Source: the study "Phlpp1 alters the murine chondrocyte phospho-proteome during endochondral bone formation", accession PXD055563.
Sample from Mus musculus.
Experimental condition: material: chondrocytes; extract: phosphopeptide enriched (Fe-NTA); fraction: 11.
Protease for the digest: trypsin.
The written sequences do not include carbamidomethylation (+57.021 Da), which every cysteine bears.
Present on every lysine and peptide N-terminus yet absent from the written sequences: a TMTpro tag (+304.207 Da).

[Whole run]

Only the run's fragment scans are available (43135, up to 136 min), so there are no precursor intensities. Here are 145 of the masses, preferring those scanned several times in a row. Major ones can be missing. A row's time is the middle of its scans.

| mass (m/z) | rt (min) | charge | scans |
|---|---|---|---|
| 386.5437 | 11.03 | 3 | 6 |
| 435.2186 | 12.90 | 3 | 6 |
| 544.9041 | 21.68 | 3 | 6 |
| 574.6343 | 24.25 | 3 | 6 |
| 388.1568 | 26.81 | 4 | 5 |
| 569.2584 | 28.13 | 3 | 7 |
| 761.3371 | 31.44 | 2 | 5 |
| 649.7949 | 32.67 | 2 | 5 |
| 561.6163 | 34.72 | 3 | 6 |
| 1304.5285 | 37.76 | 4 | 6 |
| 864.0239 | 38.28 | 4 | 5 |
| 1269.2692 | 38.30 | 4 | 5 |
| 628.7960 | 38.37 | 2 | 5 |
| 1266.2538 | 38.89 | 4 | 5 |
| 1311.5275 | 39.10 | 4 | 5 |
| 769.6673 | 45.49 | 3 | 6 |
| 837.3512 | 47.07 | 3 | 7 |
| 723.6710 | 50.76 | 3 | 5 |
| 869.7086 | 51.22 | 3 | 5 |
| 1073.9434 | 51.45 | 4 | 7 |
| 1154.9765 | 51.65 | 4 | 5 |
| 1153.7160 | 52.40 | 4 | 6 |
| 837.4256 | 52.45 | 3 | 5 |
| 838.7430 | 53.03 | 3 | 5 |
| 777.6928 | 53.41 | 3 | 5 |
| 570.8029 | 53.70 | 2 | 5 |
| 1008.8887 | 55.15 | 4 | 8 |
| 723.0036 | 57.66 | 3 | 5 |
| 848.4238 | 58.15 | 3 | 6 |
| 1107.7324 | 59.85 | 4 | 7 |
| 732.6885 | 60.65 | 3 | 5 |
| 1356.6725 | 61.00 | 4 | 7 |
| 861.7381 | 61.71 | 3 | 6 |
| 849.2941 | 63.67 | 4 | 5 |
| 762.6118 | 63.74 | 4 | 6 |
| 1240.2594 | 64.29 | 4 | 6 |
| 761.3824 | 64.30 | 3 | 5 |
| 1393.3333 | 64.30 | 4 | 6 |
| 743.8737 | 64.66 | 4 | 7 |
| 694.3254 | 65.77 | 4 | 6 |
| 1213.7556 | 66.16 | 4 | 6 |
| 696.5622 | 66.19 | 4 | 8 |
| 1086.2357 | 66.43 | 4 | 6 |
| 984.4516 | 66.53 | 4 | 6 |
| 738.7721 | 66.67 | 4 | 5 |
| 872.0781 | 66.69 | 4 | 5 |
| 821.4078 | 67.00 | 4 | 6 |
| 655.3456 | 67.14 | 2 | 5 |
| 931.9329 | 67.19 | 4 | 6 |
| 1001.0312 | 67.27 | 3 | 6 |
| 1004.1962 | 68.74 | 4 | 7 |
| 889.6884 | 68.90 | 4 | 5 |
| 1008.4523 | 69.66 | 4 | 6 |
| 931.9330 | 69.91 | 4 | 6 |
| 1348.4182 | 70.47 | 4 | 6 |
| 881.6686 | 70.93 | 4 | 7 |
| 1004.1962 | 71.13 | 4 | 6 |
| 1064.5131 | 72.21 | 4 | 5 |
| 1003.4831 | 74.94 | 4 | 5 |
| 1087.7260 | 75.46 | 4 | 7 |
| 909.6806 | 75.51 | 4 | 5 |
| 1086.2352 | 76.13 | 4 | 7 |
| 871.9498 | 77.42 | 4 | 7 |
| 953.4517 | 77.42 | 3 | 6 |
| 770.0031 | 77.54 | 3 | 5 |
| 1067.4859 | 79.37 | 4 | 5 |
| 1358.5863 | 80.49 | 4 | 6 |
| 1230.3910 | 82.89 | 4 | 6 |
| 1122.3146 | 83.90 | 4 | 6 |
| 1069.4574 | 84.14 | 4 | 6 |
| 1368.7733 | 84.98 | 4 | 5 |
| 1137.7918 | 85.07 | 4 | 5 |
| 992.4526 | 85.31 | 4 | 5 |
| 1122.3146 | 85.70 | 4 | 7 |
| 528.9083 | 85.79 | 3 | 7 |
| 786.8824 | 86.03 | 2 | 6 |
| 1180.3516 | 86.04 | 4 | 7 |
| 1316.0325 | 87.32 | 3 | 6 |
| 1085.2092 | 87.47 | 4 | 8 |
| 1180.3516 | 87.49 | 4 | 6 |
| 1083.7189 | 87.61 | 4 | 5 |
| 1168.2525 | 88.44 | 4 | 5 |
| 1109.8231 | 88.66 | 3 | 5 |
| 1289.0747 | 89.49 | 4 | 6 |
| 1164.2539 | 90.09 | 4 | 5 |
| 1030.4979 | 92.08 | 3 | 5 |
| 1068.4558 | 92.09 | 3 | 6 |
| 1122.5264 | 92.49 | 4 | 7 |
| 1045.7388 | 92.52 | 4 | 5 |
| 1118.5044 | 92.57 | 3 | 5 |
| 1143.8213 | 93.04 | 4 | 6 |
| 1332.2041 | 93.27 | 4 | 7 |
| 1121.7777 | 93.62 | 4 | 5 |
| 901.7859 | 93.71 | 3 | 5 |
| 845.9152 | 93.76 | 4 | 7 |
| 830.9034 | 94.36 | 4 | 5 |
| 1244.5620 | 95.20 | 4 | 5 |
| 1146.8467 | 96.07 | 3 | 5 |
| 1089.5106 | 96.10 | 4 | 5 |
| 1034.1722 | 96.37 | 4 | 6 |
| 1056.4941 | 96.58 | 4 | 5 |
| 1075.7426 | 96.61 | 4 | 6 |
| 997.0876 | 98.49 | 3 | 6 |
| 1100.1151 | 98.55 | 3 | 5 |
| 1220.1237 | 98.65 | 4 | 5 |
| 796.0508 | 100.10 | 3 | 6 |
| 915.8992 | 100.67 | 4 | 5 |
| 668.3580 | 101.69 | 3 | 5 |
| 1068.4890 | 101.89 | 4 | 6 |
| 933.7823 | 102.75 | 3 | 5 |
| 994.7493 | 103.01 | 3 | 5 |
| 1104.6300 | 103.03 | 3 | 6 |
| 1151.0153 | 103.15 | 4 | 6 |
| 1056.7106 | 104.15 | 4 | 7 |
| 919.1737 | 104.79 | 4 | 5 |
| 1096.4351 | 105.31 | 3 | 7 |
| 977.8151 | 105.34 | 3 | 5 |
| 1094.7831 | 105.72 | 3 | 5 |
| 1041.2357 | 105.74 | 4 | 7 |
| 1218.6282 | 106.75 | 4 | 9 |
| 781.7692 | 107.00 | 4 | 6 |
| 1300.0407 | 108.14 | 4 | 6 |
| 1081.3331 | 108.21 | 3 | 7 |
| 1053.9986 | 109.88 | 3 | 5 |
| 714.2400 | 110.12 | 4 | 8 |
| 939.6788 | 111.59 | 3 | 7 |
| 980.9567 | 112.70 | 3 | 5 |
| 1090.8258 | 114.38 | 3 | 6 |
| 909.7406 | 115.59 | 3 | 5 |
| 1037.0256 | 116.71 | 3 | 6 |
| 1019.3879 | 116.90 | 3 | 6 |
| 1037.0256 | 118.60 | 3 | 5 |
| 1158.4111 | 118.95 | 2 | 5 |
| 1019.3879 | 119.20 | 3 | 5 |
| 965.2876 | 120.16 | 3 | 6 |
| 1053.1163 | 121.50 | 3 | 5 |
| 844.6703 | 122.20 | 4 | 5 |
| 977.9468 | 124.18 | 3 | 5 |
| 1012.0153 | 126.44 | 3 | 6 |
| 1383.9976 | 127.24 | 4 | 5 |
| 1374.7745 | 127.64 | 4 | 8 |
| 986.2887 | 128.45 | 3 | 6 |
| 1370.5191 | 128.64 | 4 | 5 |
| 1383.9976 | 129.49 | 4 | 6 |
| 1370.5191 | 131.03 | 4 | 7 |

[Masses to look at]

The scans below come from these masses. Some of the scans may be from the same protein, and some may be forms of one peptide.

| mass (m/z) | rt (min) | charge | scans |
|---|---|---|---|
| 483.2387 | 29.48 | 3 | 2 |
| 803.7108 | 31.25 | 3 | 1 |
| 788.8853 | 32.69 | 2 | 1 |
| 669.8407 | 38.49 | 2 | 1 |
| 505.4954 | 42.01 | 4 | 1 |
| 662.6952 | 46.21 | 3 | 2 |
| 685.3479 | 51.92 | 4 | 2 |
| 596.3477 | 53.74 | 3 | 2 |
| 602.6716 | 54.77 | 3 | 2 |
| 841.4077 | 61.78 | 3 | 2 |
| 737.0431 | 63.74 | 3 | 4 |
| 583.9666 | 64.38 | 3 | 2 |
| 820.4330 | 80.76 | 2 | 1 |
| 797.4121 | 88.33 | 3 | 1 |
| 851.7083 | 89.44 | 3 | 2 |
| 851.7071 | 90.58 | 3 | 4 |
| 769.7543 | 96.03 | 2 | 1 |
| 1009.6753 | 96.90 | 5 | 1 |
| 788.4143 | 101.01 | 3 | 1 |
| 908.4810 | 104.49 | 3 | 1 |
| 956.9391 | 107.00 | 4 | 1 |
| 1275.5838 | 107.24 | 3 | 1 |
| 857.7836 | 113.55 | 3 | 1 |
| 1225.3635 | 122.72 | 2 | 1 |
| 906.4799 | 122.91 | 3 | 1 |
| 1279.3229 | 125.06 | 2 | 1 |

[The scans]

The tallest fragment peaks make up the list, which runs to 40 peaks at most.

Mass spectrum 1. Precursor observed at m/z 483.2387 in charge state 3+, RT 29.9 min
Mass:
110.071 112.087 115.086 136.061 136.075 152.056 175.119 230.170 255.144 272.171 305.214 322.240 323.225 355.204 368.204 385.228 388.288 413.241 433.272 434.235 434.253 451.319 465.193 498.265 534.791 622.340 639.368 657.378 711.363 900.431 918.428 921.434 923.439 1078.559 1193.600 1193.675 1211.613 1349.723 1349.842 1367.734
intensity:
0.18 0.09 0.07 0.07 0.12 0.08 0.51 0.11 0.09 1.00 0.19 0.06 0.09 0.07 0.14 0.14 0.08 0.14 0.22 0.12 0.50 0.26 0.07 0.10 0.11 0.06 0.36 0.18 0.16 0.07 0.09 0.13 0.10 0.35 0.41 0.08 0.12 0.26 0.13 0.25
Peak assignments: 175.12 y_1 +R | 272.17 y_2 +P | 433.27 b_1 +Q | 711.36 b_3 +YD | 498.27 b_6^2 +GAR | 255.14 y_2-NH3 | 639.37 y_6-H3PO4 | 1078.56 b_7-H3PO4 | 112.09 imm R-NH3 | 136.08 imm Y | 305.21 intact tag
Proposed peptide: QYDGART[Phospho]PR
Certainty: secure
Protein: Membrane-associated progesterone receptor component 2 (Pgrmc2, Q80UU9)

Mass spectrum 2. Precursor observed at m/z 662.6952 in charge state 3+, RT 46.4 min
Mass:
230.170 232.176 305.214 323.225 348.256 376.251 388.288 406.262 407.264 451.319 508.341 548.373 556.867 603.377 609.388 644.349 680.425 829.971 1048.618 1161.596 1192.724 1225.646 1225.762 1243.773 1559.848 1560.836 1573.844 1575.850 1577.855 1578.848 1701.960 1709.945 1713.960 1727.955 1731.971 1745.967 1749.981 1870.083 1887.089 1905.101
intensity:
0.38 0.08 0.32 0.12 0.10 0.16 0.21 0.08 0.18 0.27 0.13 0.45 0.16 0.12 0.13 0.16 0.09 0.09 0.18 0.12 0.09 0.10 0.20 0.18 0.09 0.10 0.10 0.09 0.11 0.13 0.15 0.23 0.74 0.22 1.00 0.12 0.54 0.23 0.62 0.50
Peak assignments: 451.32 y_1 +K | 508.34 y_2 +G | 609.39 y_3 +T | 680.43 y_4 +A | 556.87 y_5^2 +K | 376.25 b_1 +A | 348.26 a_1 | 305.21 intact tag
Proposed peptide: ASS[Phospho]EDKATGK
Certainty: uncertain
Could also be: AS[Phospho]SEDKATGK [uncertain]
Protein: Zinc finger protein 638 (Znf638, Q61464)

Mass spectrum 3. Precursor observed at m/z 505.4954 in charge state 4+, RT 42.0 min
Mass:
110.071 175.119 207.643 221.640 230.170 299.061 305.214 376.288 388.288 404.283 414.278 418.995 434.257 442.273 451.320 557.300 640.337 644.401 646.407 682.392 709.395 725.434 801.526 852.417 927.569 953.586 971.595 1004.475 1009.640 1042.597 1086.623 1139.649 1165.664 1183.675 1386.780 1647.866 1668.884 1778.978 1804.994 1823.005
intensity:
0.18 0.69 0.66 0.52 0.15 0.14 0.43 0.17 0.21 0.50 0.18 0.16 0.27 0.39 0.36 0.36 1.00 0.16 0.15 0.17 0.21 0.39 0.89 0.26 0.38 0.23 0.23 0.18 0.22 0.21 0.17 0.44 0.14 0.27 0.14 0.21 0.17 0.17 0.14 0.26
Peak assignments: 451.32 y_1 +K | 801.53 y_4 +PPR | 442.27 b_1 +H | 221.64 b_1^2 | 557.30 b_2 +D | 971.60 y_6-H3PO4 | 1086.62 y_7-H3PO4 | 1183.68 y_8-H3PO4 | 640.34 b_3-H3PO4 | 852.42 b_5-H3PO4 | 414.28 a_1 | 110.07 imm H | 305.21 intact tag
Proposed peptide: HDT[Phospho]PDTS[Phospho]PPRK
Certainty: probable
Could also be: HDT[Phospho]PDT[Phospho]SPPRK [outside chance]
Protein: BUD13 homolog (Bud13, Q8R149)

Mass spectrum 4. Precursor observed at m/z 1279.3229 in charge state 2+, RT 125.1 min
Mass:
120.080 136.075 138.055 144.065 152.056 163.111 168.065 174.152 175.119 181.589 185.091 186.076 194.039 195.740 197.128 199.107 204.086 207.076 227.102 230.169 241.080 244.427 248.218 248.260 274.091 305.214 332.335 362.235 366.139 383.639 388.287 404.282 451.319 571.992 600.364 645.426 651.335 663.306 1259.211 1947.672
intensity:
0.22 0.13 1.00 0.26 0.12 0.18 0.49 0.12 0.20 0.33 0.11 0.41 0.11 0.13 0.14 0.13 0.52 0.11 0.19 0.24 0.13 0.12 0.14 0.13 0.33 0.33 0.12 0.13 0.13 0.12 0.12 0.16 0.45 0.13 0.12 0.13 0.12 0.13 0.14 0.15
Peak assignments: none
Proposed peptide: no peptide assigned

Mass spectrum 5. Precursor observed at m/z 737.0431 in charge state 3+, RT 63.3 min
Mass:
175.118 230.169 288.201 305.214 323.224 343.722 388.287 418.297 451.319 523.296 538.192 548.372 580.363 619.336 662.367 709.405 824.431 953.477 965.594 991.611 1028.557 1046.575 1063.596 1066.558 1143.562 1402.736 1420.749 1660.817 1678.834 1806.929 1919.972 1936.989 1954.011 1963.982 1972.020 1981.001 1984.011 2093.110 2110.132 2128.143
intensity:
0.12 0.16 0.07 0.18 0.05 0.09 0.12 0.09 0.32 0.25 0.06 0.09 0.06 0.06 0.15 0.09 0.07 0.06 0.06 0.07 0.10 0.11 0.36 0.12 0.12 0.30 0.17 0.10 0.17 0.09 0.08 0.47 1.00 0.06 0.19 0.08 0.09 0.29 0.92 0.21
Peak assignments: 451.32 y_1 +K | 580.36 y_2 +E | 709.41 y_3 +E | 824.43 y_4 +D | 953.48 y_5 +E | 1066.56 y_6 +I | 1143.56 b_6 | 343.72 b_3-H3PO4^2 | 523.30 b_6-H3PO4^2 | 1402.74 b_9-H3PO4 | 1660.82 b_11-H3PO4 | 305.21 intact tag
Proposed peptide: RRS[Phospho]FPDIEDEEK
Certainty: secure
Protein: Zinc finger protein 318 (Znf318, Q99PP2)

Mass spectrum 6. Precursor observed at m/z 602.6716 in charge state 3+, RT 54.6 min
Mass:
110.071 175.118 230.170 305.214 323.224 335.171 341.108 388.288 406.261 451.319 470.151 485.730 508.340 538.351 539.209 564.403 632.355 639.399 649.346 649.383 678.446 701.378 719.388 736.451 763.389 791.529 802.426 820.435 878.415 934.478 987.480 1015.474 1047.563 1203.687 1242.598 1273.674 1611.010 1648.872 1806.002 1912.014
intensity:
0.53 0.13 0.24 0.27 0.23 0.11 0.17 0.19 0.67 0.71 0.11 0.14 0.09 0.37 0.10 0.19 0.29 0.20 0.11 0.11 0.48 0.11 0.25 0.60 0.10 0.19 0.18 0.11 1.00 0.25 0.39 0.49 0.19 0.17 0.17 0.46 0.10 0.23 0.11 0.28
Peak assignments: 451.32 y_1 +K | 564.40 y_2 +L | 678.45 y_3 +N | 791.53 y_4 +I | 406.26 b_1 +T | 649.35 b_3 +EN | 763.39 b_4 +N | 878.42 b_5 +D | 1015.47 b_6 +H | 1242.60 b_8 +IN | 987.48 a_6 | 1806.00 precursor | 110.07 imm H | 305.21 intact tag
Proposed peptide: TENNDHINLK
Certainty: secure
Protein: Small ubiquitin-related modifier 2 (Sumo2, P61957)

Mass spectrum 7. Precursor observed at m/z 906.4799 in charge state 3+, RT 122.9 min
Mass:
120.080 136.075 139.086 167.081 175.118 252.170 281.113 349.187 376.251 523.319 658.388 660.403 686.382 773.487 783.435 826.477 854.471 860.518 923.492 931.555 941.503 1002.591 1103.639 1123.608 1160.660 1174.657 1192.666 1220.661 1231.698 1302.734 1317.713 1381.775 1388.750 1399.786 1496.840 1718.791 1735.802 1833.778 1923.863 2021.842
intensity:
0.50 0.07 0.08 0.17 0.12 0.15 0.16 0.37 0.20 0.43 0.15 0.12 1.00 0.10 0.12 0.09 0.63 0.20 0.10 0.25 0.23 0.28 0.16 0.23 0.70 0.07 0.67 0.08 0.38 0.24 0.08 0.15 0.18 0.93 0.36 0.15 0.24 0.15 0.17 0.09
Peak assignments: 175.12 y_1 +R | 660.40 y_6 | 773.49 y_7 +L | 860.52 y_8 +S | 931.56 y_9 +A | 1002.59 y_10 +A | 1103.64 y_11 +T | 1160.66 y_12 +G | 1231.70 y_13 +A | 1302.73 y_14 +A | 1399.79 y_15 +P | 1496.84 y_16 +P | 376.25 b_1 +A | 523.32 b_2 +F | 686.38 b_3 +Y | 783.44 b_4 +P | 854.47 b_5 +A | 941.50 b_6 +S | 1381.78 y_15-H2O | 923.49 b_6-H2O | 1123.61 b_8-H3PO4 | 1220.66 b_9-H3PO4 | 1317.71 b_10-H3PO4 | 1388.75 b_11-H3PO4 | 658.39 a_3 | 826.48 a_5 | 120.08 imm F | 136.08 imm Y
Proposed peptide: AFYPASLS[Phospho]PPAAGTAASLSTALLR
Certainty: secure
Protein: Forkhead box protein D2 (Foxd2, O35392)

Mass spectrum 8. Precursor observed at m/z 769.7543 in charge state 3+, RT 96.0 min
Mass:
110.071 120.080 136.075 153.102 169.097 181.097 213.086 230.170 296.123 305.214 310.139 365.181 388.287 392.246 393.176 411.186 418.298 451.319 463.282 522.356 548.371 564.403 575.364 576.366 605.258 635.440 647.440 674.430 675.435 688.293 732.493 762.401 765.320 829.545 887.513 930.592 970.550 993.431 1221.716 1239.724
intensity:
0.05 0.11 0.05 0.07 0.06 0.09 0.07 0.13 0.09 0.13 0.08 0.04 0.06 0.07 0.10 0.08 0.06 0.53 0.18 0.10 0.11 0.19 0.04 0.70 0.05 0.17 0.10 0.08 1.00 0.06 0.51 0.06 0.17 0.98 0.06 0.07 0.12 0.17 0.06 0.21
Peak assignments: 451.32 y_1 +K | 564.40 y_2 +L | 635.44 y_3 +A | 732.49 y_4 +P | 829.55 y_5 +P | 930.59 y_6 +T | 1239.72 y_9 +PPD | 392.25 b_1 +S | 463.28 b_2 +A | 576.37 b_3 +L | 675.44 b_4 +V | 887.51 b_6 +PD | 1221.72 y_9-H2O | 970.55 b_7-H3PO4 | 548.37 a_3 | 647.44 a_4 | 169.10 PA internal | 213.09 PD internal | 310.14 PPD internal | 411.19 PPDT internal | 305.21 intact tag
Proposed peptide: SALVPDT[Phospho]PPDTPPALK
Certainty: secure
Protein: MAP7 domain-containing protein 1 (Map7d1, A2AJI0)

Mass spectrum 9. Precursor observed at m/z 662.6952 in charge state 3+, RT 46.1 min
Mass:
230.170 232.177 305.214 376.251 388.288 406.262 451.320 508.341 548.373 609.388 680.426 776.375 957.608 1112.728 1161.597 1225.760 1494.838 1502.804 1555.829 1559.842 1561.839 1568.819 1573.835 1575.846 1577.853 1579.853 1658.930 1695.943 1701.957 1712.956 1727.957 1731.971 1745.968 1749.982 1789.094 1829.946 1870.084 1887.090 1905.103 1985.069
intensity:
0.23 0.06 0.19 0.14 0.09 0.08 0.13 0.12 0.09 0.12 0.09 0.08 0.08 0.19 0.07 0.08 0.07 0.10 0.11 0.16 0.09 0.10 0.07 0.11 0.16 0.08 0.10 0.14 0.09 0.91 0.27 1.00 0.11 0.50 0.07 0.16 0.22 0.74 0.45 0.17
Peak assignments: 451.32 y_1 +K | 508.34 y_2 +G | 609.39 y_3 +T | 680.43 y_4 +A | 1112.73 y_5 +K | 376.25 b_1 +A | 776.38 b_5-H3PO4 | 305.21 intact tag
Proposed peptide: ASS[Phospho]EDKATGK
Certainty: uncertain
Could also be: AS[Phospho]SEDKATGK [uncertain]
Protein: Zinc finger protein 638 (Znf638, Q61464)

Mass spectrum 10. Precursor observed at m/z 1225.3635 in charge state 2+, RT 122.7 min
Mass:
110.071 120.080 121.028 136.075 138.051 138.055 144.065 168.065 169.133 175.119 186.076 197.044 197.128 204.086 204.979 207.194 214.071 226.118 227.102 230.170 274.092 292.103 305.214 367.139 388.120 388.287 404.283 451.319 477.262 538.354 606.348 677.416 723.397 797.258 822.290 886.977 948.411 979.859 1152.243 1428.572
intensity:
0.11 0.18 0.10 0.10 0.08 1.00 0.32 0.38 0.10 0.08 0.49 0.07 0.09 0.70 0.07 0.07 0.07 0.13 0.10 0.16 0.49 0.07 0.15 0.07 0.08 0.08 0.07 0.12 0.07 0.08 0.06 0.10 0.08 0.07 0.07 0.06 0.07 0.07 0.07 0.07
Peak assignments: none
Proposed peptide: no confident match

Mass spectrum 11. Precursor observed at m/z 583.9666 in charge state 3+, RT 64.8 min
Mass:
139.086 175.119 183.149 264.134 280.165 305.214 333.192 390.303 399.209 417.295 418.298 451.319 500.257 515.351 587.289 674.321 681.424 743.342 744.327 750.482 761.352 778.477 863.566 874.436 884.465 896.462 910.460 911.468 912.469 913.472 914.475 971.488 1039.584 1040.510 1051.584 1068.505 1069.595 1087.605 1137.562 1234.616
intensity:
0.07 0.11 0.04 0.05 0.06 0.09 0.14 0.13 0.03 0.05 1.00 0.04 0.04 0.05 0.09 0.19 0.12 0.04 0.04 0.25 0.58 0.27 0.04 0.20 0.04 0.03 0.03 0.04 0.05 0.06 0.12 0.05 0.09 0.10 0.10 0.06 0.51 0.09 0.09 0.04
Peak assignments: 175.12 y_1 +R | 399.21 y_3 +SH | 500.26 y_4 +T | 587.29 y_5 +S | 674.32 y_6 +S | 761.35 y_7 +S | 874.44 y_8 +L | 971.49 y_9 +P | 418.30 b_1 +L | 515.35 b_2 +P | 743.34 y_7-H2O | 744.33 y_7-NH3 | 1040.51 y_10-H3PO4 | 1137.56 y_11-H3PO4 | 1234.62 y_12-H3PO4 | 681.42 b_4-H3PO4 | 778.48 b_5-H3PO4 | 390.30 a_1 | 305.21 intact tag
Proposed peptide: LPPS[Phospho]PLSSSTSHR
Certainty: secure
Protein: Zinc finger CCCH-type antiviral protein 1 (Zc3hav1, Q3UPF5)

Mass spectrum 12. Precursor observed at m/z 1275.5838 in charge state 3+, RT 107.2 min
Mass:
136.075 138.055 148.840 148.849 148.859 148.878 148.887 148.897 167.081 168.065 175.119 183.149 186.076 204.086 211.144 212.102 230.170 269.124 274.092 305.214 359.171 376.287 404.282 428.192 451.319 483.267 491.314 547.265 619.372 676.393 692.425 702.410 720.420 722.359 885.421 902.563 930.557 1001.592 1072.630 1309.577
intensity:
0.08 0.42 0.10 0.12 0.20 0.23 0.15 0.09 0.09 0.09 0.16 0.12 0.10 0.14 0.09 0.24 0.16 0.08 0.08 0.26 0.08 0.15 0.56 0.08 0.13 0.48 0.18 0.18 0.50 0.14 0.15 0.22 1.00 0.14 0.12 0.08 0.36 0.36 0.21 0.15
Peak assignments: 175.12 y_1 +R | 547.27 y_5 | 404.28 b_1 +V | 491.31 b_2 +S | 619.37 b_3 +Q | 720.42 b_4 +T | 930.56 b_6 +PI | 1001.59 b_7 +A | 1072.63 b_8 +A | 483.27 y_5-CH4SO | 702.41 b_4-H2O | 376.29 a_1 | 692.43 a_4 | 902.56 a_6 | 183.15 PI-CO internal | 211.14 PI internal | 212.10 PN internal | 269.12 GPN internal | 359.17 PNF internal | 136.08 imm Y | 305.21 intact tag
Proposed peptide: VSQTPIAAGTGPNFSLSDLESSSYYSM[Oxidation]S[Phospho]PGAM[Oxidation]R
Certainty: uncertain
Could also be: VSQTPIAAGTGPNFSLSDLESSSYYS[Phospho]M[Oxidation]SPGAM[Oxidation]R [outside chance]; VSQTPIAAGTGPNFSLSDLESSSY[Phospho]YSM[Oxidation]SPGAM[Oxidation]R [outside chance]; VSQTPIAAGTGPNFSLSDLESSSYY[Phospho]SM[Oxidation]SPGAM[Oxidation]R [outside chance]
Protein: Nuclear factor 1 A-type (Nfia, Q02780), if the peptide is right

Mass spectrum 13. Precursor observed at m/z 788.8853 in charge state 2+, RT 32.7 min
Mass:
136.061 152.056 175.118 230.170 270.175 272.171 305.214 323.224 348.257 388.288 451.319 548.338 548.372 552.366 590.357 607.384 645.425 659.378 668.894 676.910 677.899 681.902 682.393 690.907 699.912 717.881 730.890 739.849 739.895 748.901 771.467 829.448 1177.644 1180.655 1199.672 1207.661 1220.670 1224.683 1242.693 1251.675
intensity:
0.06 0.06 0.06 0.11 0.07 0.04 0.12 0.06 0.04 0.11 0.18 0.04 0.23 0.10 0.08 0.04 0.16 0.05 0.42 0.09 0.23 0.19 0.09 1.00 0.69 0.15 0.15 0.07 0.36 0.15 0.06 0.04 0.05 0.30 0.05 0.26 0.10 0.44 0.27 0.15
Peak assignments: 451.32 y_1 +K | 552.37 y_2 +T | 590.36 b_2 +ER | 659.38 b_3-H3PO4 | 739.90 precursor-H3PO4^2 | 305.21 intact tag
Proposed peptide: ERS[Phospho]TS[Phospho]TK
Certainty: uncertain
Could also be: ERS[Phospho]T[Phospho]STK [outside chance]; ERST[Phospho]S[Phospho]TK [outside chance]
Protein: Splicing regulatory glutamine/lysine-rich protein 1 (Srek1, Q8BZX4)

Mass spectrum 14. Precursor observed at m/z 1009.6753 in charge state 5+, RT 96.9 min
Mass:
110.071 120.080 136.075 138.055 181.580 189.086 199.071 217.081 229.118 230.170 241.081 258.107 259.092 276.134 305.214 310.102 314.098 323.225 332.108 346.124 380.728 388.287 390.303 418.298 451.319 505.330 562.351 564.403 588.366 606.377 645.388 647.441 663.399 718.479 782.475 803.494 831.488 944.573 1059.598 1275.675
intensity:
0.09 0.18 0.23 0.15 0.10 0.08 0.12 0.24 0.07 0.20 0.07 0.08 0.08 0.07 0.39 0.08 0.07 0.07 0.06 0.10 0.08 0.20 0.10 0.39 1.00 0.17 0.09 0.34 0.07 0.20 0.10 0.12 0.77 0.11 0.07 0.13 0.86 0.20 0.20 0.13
Peak assignments: 451.32 y_1 +K | 564.40 y_2 +I | 782.48 y_4 +AM[Oxidation] | 418.30 b_1 +L | 505.33 b_2 +S | 606.38 b_3 +T | 663.40 b_4 +G | 831.49 b_6 +PA | 944.57 b_7 +L | 1059.60 b_8 +D | 1275.68 b_10 +SE | 647.44 y_3-CH4SO | 718.48 y_4-CH4SO | 588.37 b_3-H2O | 645.39 b_4-H2O | 390.30 a_1 | 803.49 a_6 | 189.09 ST internal | 199.07 SE-H2O internal | 217.08 SE internal | 229.12 LD internal | 241.08 EE-H2O internal | 258.11 QE internal | 259.09 EE internal | 276.13 FQ internal | 314.10 DSE-H2O internal | 332.11 DSE internal | 346.12 SEE internal | 562.35 EK internal | 120.08 imm F | 136.08 imm Y | 305.21 intact tag
Proposed peptide: LSTGPALDSEYSEEFQEDDTQSEKEQDAVET[Phospho]DAM[Oxidation]IK
Certainty: outside chance
Could also be: LSTGPALDSEYS[Phospho]EEFQEDDTQSEKEQDAVETDAM[Oxidation]IK [outside chance]; LSTGPALDSEYSEEFQEDDTQS[Phospho]EKEQDAVETDAM[Oxidation]IK [outside chance]; LSTGPALDSEYSEEFQEDDT[Phospho]QSEKEQDAVETDAM[Oxidation]IK [outside chance]
Protein: Replication factor C subunit 1 (Rfc1, P35601)

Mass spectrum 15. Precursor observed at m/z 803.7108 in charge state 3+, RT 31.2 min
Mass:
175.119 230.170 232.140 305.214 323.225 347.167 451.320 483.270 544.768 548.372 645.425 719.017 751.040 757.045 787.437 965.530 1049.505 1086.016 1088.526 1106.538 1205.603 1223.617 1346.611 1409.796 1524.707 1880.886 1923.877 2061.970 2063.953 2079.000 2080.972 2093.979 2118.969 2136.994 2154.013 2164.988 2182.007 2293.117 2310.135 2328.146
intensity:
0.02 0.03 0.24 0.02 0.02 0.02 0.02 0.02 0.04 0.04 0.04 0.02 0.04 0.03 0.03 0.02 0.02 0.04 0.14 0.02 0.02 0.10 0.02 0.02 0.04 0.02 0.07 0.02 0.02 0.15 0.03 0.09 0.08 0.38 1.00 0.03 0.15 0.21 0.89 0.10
Peak assignments: 175.12 y_1 +R | 232.14 y_2 +G | 347.17 y_3 +D | 965.53 y_6 +GKE | 483.27 y_6^2 | 1223.62 y_8 +EE | 1524.71 y_11 +GED | 1880.89 y_14 +RAE | 1205.60 y_8-H2O | 787.44 b_5-H3PO4 | 1088.53 b_8-H3PO4 | 544.77 b_8-H3PO4^2 | 1346.61 b_10-H3PO4 | 305.21 intact tag
Proposed peptide: GS[Phospho]RAEGEDEEGKEDGR
Certainty: probable
Protein: A kinase (PRKA) anchor protein 8-like (Akap8l, Q5RL57)

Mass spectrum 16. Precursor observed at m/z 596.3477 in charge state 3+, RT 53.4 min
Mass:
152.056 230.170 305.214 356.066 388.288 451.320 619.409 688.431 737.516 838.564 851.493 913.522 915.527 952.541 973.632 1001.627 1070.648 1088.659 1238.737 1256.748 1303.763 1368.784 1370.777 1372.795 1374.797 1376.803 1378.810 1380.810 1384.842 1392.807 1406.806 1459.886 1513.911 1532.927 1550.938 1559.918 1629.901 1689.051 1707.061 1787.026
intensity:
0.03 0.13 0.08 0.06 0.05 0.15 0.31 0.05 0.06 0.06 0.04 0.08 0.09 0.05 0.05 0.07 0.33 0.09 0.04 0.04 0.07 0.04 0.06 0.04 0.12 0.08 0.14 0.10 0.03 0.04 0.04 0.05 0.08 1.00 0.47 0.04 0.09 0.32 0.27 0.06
Peak assignments: 451.32 y_1 +K | 619.41 y_3 +PA | 737.52 b_1 +K | 838.56 b_2 +T | 1001.63 b_3 +Y | 688.43 y_4-H3PO4 | 851.49 y_5-H3PO4 | 952.54 y_6-H3PO4 | 1070.65 b_4-H3PO4 | 1238.74 b_6-H3PO4 | 973.63 a_3 | 1787.03 precursor | 305.21 intact tag
Proposed peptide: KTYS[Phospho]PAK
Certainty: secure
Protein: Replication factor C subunit 1 (Rfc1, P35601)

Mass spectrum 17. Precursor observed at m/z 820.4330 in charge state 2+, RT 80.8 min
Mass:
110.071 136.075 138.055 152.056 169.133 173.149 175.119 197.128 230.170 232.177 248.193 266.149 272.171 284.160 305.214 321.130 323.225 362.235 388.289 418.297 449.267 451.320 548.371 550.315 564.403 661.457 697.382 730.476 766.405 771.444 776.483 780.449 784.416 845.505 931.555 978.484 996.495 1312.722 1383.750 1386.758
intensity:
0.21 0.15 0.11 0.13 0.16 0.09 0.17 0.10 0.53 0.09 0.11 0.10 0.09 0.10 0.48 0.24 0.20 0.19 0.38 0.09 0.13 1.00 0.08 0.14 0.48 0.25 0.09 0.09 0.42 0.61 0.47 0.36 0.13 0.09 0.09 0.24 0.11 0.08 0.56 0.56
Peak assignments: 451.32 y_1 +K | 564.40 y_2 +L | 776.48 y_4 +PD | 362.24 b_1 +G | 449.27 b_2 +S | 550.32 b_3 +T | 697.38 b_4 +F | 845.51 y_5-H3PO4 | 766.41 b_5-H3PO4 | 978.48 b_7-H3PO4 | 771.44 precursor-H3PO4^2 | 305.21 intact tag
Proposed peptide: GSTFS[Phospho]PDLK
Certainty: secure
Protein: Zinc finger protein 638 (Znf638, Q61464)

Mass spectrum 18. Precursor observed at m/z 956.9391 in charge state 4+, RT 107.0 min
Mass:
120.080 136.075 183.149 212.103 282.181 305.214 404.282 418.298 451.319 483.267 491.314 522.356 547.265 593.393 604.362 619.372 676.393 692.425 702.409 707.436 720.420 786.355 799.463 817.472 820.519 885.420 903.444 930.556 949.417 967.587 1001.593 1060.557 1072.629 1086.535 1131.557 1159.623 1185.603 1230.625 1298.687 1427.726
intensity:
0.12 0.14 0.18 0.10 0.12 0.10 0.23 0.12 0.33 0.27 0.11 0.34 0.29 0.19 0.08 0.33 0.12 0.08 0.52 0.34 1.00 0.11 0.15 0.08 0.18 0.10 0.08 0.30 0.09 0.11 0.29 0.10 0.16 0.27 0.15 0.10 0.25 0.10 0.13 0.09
Peak assignments: 547.27 y_5 | 404.28 b_1 +V | 491.31 b_2 +S | 619.37 b_3 +Q | 720.42 b_4 +T | 817.47 b_5 +P | 930.56 b_6 +I | 1001.59 b_7 +A | 1072.63 b_8 +A | 483.27 y_5-CH4SO | 702.41 b_4-H2O | 799.46 b_5-H2O | 692.43 a_4 | 212.10 PN internal | 282.18 PIA internal | 120.08 imm F | 136.08 imm Y | 305.21 intact tag
Proposed peptide: VSQTPIAAGTGPNFSLSDLESSSYYSM[Oxidation]S[Phospho]PGAM[Oxidation]R
Certainty: uncertain
Could also be: VSQTPIAAGTGPNFSLSDLESSSYYS[Phospho]M[Oxidation]SPGAM[Oxidation]R [outside chance]; VSQTPIAAGTGPNFSLSDLESSSY[Phospho]YSM[Oxidation]SPGAM[Oxidation]R [outside chance]; VSQTPIAAGTGPNFSLSDLESSS[Phospho]YYSM[Oxidation]SPGAM[Oxidation]R [outside chance]
Protein: Nuclear factor 1 A-type (Nfia, Q02780), if the peptide is right

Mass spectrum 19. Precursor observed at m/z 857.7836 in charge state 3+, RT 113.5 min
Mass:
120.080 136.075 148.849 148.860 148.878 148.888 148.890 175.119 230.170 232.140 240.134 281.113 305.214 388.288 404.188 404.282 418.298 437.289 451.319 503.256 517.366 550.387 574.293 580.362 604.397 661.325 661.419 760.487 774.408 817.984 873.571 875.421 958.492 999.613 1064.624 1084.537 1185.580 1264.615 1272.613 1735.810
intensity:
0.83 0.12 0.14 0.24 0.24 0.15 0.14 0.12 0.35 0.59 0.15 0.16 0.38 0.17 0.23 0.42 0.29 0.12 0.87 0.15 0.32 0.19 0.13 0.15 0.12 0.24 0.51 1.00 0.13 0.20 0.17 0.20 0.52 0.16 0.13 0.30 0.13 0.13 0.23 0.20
Peak assignments: 175.12 y_1 +R | 232.14 y_2 +G | 404.19 y_4 +GN[Deamidated] | 503.26 y_5 +V | 574.29 y_6 +A | 661.33 y_7 +S | 774.41 y_8 +L | 958.49 y_10 +PS | 418.30 b_1 +L | 517.37 b_2 +V | 604.40 b_3 +S | 661.42 b_4 +G | 760.49 b_5 +V | 873.57 b_6 +L | 1084.54 y_12-H2O | 1185.58 y_13-H2O | 1272.61 y_14-H3PO4 | 999.61 b_8-H2O | 305.21 intact tag
Proposed peptide: LVSGVLGSALS[Phospho]TGSPSLSAVGN[Deamidated]GR
Certainty: probable
Protein: Lysine-specific demethylase 3B (Kdm3b, Q6ZPY7)

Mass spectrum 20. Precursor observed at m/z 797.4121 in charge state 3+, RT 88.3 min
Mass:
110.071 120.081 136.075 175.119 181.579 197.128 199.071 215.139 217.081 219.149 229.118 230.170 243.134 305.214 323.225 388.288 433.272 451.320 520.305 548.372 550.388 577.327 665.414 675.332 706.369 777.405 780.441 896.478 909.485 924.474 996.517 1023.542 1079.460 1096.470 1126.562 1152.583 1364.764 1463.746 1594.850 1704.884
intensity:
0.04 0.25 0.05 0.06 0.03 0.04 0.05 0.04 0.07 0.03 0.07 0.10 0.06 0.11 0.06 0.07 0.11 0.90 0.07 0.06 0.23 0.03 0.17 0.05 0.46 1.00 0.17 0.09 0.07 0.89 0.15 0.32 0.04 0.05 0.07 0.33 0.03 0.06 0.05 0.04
Peak assignments: 451.32 y_1 +K | 550.39 y_2 +V | 665.41 y_3 +D | 780.44 y_4 +D | 909.49 y_5 +E | 996.52 y_6 +S | 433.27 b_1 +Q | 520.31 b_2 +S | 577.33 b_3 +G | 706.37 b_4 +E | 777.41 b_5 +A | 924.47 b_6 +F | 1023.54 b_7 +V | 1152.58 b_8 +E | 896.48 a_6 | 199.07 ES-H2O internal | 215.14 EL-CO internal | 217.08 ES internal | 229.12 VE internal | 243.13 EL internal | 120.08 imm F | 305.21 intact tag
Proposed peptide: QSGEAFVELESEDDVK
Certainty: secure
Protein: Heterogeneous nuclear ribonucleoprotein F (Hnrnpf, Q9Z2X1)

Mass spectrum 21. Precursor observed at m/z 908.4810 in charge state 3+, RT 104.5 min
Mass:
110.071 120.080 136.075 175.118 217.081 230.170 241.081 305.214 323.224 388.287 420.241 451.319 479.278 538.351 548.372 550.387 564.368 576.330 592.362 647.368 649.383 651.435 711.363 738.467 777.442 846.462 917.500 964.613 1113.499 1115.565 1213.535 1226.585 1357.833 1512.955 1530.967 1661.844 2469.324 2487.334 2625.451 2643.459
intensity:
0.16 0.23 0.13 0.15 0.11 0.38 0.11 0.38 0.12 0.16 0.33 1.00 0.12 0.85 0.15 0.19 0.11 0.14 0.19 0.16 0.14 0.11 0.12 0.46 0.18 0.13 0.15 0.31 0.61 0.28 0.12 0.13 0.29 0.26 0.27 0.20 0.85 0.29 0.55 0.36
Peak assignments: 451.32 y_1 +K | 550.39 y_2 +V | 964.61 y_6 | 420.24 b_1 +D | 711.36 b_3 +YQ | 1113.50 b_7 | 1226.59 b_8 +L | 1512.96 y_11-H3PO4 | 1661.84 b_12-H3PO4 | 120.08 imm F | 136.08 imm Y | 305.21 intact tag
Proposed peptide: DYQSEADLPIRS[Phospho]PFGIVK
Certainty: probable
Protein: Zinc finger protein 638 (Znf638, Q61464)

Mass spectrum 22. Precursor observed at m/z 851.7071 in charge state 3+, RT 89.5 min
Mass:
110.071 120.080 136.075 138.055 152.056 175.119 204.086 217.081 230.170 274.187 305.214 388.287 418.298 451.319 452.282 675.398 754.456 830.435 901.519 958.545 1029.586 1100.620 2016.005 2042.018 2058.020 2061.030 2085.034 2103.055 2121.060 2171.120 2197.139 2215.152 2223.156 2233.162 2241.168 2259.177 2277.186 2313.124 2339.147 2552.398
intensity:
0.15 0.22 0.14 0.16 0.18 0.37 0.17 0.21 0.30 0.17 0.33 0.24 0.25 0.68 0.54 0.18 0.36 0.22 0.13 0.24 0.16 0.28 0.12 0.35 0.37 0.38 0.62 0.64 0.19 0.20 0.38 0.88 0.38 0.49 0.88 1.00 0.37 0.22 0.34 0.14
Peak assignments: 175.12 y_1 +R | 754.46 y_7 | 901.52 y_8 +F | 958.55 y_9 +G | 1029.59 y_10 +A | 1100.62 y_11 +A | 120.08 imm F | 305.21 intact tag
Proposed peptide: S[Phospho]DSSTS[Phospho]RTS[Phospho]AAGFPLVAAQR
Certainty: outside chance
Could also be: S[Phospho]DS[Phospho]STSRTS[Phospho]AAGFPLVAAQR [outside chance]; SDS[Phospho]STS[Phospho]RTS[Phospho]AAGFPLVAAQR [outside chance]; S[Phospho]DSSTSRT[Phospho]S[Phospho]AAGFPLVAAQR [outside chance]
Protein: Zinc finger CCCH-type antiviral protein 1 (Zc3hav1, Q3UPF5), if the peptide is right

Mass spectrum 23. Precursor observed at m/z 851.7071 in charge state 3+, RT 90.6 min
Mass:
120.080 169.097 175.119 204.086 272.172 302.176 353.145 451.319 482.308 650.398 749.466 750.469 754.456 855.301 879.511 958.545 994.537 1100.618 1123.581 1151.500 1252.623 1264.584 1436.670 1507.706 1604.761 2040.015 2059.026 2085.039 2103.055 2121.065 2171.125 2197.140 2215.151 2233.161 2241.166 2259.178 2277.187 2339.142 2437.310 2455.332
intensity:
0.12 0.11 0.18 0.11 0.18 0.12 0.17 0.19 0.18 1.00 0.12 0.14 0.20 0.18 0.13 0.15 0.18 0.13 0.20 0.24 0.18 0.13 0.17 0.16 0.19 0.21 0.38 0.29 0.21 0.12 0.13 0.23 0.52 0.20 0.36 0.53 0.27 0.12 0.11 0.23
Peak assignments: none
Proposed peptide: no peptide assigned

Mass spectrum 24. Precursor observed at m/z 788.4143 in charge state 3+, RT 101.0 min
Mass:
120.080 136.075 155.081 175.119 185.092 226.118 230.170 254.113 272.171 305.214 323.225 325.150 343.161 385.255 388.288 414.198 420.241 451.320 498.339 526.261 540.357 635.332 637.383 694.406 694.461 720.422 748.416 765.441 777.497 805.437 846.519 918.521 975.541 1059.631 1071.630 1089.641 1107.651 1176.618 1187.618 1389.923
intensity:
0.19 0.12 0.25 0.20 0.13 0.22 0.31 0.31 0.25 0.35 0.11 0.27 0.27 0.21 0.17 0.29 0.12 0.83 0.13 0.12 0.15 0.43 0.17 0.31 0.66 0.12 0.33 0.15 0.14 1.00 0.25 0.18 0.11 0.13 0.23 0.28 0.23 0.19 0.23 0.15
Peak assignments: 175.12 y_1 +R | 272.17 y_2 +P | 385.26 y_3 +L | 498.34 y_4 +L | 694.46 y_6 +PV | 1187.62 y_11 | 420.24 b_1 +D | 635.33 b_4 +GTG | 748.42 b_5 +L | 805.44 b_6 +G | 918.52 b_7 +L | 975.54 b_8 +G | 1176.62 b_11 +GGS | 777.50 y_7-H3PO4 | 1089.64 y_11-H3PO4 | 720.42 a_5 | 155.08 PG internal | 185.09 SP internal | 226.12 PGA internal | 305.21 intact tag
Proposed peptide: DGTGLGLGGGSPGAST[Phospho]PVLLPR
Certainty: probable
Could also be: DGTGLGLGGGSPGAS[Phospho]TPVLLPR [outside chance]
Protein: FHF complex subunit HOOK-interacting protein 1B (Fhip1b, Q3U2I3)

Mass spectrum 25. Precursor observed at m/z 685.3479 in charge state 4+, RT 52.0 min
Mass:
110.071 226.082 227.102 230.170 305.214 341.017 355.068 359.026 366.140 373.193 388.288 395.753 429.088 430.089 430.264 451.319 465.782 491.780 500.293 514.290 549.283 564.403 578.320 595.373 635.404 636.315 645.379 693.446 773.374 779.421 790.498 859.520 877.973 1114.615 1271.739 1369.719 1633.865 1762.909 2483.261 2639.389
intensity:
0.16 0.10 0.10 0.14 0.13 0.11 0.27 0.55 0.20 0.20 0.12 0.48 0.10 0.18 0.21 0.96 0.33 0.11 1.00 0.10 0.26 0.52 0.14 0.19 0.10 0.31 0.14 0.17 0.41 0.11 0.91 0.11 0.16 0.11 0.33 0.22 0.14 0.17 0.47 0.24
Peak assignments: 451.32 y_1 +K | 595.37 y_3 +GS | 549.28 b_2 +ED | 636.32 b_3 +S | 773.37 b_4 +H | 1633.87 b_9 | 1762.91 b_10 +E | 779.42 y_5-H3PO4 | 877.97 y_11-H3PO4^2 | 110.07 imm H | 305.21 intact tag
Proposed peptide: EDSHIGKEEEVS[Phospho]DGSK
Certainty: secure
Protein: Histone-lysine N-methyltransferase SETD2 (Setd2, E9Q5F9)

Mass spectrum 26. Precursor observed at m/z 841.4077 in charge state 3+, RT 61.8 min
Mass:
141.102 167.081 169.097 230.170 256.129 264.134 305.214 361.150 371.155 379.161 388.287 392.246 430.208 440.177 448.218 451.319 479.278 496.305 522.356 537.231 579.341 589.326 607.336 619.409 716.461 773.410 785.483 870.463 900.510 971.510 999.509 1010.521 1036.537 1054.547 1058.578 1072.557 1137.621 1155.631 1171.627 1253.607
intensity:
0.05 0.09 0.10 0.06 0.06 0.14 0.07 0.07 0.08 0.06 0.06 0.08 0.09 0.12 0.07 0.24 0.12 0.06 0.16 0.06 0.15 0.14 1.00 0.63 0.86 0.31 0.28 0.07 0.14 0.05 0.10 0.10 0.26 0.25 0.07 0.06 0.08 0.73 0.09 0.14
Peak assignments: 451.32 y_1 +K | 522.36 y_2 +A | 619.41 y_3 +P | 716.46 y_4 +P | 1253.61 y_9 | 392.25 b_1 +S | 479.28 b_2 +S | 607.34 b_3 +Q | 785.48 y_5-H3PO4 | 900.51 y_6-H3PO4 | 1058.58 y_8-H3PO4 | 1155.63 y_9-H3PO4 | 589.33 b_3-H2O | 773.41 b_5-H3PO4 | 870.46 b_6-H3PO4 | 971.51 b_7-H3PO4 | 1072.56 b_8-H3PO4 | 1171.63 b_9-H3PO4 | 579.34 a_3 | 141.10 PA-CO internal | 169.10 PA internal | 256.13 PAS internal | 371.16 PASD internal | 305.21 intact tag
Proposed peptide: SSQPS[Phospho]PTTVPASDS[Phospho]PPAK
Certainty: probable
Protein: MAP7 domain-containing protein 1 (Map7d1, A2AJI0)

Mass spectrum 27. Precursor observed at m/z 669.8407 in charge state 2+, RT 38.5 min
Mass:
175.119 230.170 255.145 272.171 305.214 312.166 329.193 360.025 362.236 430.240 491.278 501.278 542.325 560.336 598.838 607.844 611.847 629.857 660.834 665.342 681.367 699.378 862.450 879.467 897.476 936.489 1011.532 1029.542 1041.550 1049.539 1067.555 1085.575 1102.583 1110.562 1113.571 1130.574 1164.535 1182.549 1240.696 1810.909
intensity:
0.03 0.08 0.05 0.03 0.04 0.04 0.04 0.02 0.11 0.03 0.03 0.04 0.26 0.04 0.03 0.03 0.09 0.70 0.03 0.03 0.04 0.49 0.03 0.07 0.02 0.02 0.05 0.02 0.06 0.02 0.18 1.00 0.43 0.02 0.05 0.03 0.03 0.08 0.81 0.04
Peak assignments: 175.12 y_1 +R | 272.17 y_2 +P | 329.19 y_3 +G | 430.24 y_4 +T | 501.28 y_5 +A | 699.38 y_7 +PT | 362.24 b_1 +G | 255.15 y_2-NH3 | 312.17 y_3-NH3 | 681.37 y_7-H2O | 879.47 y_9-H3PO4 | 542.33 b_3-H3PO4 | 660.83 precursor-H2O^2 | 305.21 intact tag
Proposed peptide: GPT[Phospho]PTATGPR
Certainty: probable
Protein: MAP7 domain-containing protein 1 (Map7d1, A2AJI0)

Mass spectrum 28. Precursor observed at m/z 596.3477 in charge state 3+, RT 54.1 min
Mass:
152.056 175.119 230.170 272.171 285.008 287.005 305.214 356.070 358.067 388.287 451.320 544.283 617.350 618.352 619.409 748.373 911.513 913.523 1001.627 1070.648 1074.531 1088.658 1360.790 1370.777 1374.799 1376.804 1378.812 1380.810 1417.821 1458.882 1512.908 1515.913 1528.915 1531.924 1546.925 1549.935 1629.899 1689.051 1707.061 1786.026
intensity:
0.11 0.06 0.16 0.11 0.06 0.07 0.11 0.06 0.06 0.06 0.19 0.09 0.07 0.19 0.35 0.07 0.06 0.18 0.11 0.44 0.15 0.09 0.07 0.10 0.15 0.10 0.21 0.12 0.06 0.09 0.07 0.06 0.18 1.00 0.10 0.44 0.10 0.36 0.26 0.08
Same precursor as scan 16. The peaks in common include scan 16's b_3, y_1 and y_3.
Peak assignments: 451.32 y_1 +K | 619.41 y_3 +PA | 1001.63 b_3 +KTY | 1070.65 b_4-H3PO4 | 305.21 intact tag
Proposed peptide: KTYS[Phospho]PAK
Certainty: secure
Protein: Replication factor C subunit 1 (Rfc1, P35601)

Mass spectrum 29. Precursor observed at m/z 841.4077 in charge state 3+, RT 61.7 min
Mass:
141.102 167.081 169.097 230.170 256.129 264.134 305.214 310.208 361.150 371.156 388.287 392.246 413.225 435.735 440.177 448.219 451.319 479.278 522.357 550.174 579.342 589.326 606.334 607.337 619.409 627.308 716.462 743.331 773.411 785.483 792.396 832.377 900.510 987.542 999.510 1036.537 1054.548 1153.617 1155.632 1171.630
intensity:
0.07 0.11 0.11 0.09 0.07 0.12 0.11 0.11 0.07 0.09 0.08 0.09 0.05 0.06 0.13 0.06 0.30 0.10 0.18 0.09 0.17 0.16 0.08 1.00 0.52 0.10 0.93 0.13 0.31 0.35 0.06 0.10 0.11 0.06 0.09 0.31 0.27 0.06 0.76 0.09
The same precursor as scan 26 and at about the same time. The peaks in common include scan 26's b_1, b_2, b_3, y_1, y_2, y_3 and y_4.
Peak assignments: 451.32 y_1 +K | 522.36 y_2 +A | 619.41 y_3 +P | 310.21 y_3^2 | 716.46 y_4 +P | 627.31 y_9^2 | 392.25 b_1 +S | 479.28 b_2 +S | 607.34 b_3 +Q | 785.48 y_5-H3PO4 | 900.51 y_6-H3PO4 | 987.54 y_7-H3PO4 | 1155.63 y_9-H3PO4 | 589.33 b_3-H2O | 773.41 b_5-H3PO4 | 1171.63 b_9-H3PO4 | 579.34 a_3 | 141.10 PA-CO internal | 169.10 PA internal | 256.13 PAS internal | 371.16 PASD internal | 305.21 intact tag
Proposed peptide: SSQPS[Phospho]PTTVPASDS[Phospho]PPAK
Certainty: secure
Protein: MAP7 domain-containing protein 1 (Map7d1, A2AJI0)

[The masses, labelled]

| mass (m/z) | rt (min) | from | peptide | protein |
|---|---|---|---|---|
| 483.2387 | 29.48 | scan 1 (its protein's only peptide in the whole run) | QYDGART[Phospho]PR | Pgrmc2 (rests on one peptide) |
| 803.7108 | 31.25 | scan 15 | GS[Phospho]RAEGEDEEGKEDGR | Akap8l |
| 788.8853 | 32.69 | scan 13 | ERS[Phospho]TS[Phospho]TK (site uncertain) | Srek1 |
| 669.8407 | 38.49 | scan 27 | GPT[Phospho]PTATGPR | Map7d1 |
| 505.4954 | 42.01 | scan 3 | HDT[Phospho]PDTS[Phospho]PPRK (site uncertain) | Bud13 |
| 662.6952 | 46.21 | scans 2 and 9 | ASS[Phospho]EDKATGK (site uncertain) | Znf638 |
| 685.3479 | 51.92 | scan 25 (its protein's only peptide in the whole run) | EDSHIGKEEEVS[Phospho]DGSK | Setd2 (rests on one peptide) |
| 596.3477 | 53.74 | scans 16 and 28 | KTYS[Phospho]PAK | Rfc1 |
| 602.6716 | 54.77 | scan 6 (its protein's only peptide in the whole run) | TENNDHINLK | Sumo2 (rests on one peptide) |
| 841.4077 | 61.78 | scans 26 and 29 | SSQPS[Phospho]PTTVPASDS[Phospho]PPAK | Map7d1 |
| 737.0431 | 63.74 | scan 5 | RRS[Phospho]FPDIEDEEK | Znf318 |
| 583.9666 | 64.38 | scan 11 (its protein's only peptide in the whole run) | LPPS[Phospho]PLSSSTSHR | Zc3hav1 (rests on one peptide) |
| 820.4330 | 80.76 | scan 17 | GSTFS[Phospho]PDLK | Znf638 |
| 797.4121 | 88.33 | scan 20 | QSGEAFVELESEDDVK | Hnrnpf |
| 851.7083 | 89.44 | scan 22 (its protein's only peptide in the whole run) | S[Phospho]DSSTS[Phospho]RTS[Phospho]AAGFPLVAAQR (only a guess) | Zc3hav1, if the peptide is right (rests on one peptide) |
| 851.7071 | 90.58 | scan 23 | unknown | - |
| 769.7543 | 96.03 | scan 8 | SALVPDT[Phospho]PPDTPPALK | Map7d1 |
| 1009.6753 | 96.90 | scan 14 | LSTGPALDSEYSEEFQEDDTQSEKEQDAVET[Phospho]DAM[Oxidation]IK (site uncertain) | Rfc1 |
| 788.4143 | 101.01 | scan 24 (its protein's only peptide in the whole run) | DGTGLGLGGGSPGAST[Phospho]PVLLPR (site uncertain) | Fhip1b (rests on one peptide) |
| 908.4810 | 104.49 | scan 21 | DYQSEADLPIRS[Phospho]PFGIVK | Znf638 |
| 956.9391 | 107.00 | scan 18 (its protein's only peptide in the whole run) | VSQTPIAAGTGPNFSLSDLESSSYYSM[Oxidation]S[Phospho]PGAM[Oxidation]R (only a guess) | Nfia, if the peptide is right (rests on one peptide) |
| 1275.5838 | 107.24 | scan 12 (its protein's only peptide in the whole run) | VSQTPIAAGTGPNFSLSDLESSSYYSM[Oxidation]S[Phospho]PGAM[Oxidation]R (only a guess) | Nfia, if the peptide is right (rests on one peptide) |
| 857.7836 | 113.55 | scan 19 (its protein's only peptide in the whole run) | LVSGVLGSALS[Phospho]TGSPSLSAVGN[Deamidated]GR | Kdm3b (rests on one peptide) |
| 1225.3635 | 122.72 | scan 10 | unknown | - |
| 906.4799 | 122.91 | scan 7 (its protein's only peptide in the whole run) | AFYPASLS[Phospho]PPAAGTAASLSTALLR | Foxd2 (rests on one peptide) |
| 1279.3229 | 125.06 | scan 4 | unknown | - |

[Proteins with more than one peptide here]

- Scans 2, 9, 17 and 21: 3 peptides of Zinc finger protein 638 (Znf638, Q61464). These scans cover residues 370-387, 867-876 and 1095-1103 of its 1960 residues.
- Scans 8, 26, 27 and 29: 3 peptides of MAP7 domain-containing protein 1 (Map7d1, A2AJI0). These scans cover residues 43-58, 97-106 and 114-131 of its 846 residues.
- Scans 14, 16 and 28: 2 peptides of Replication factor C subunit 1 (Rfc1, P35601). These scans cover residues 278-284 and 1069-1104 of its 1131 residues.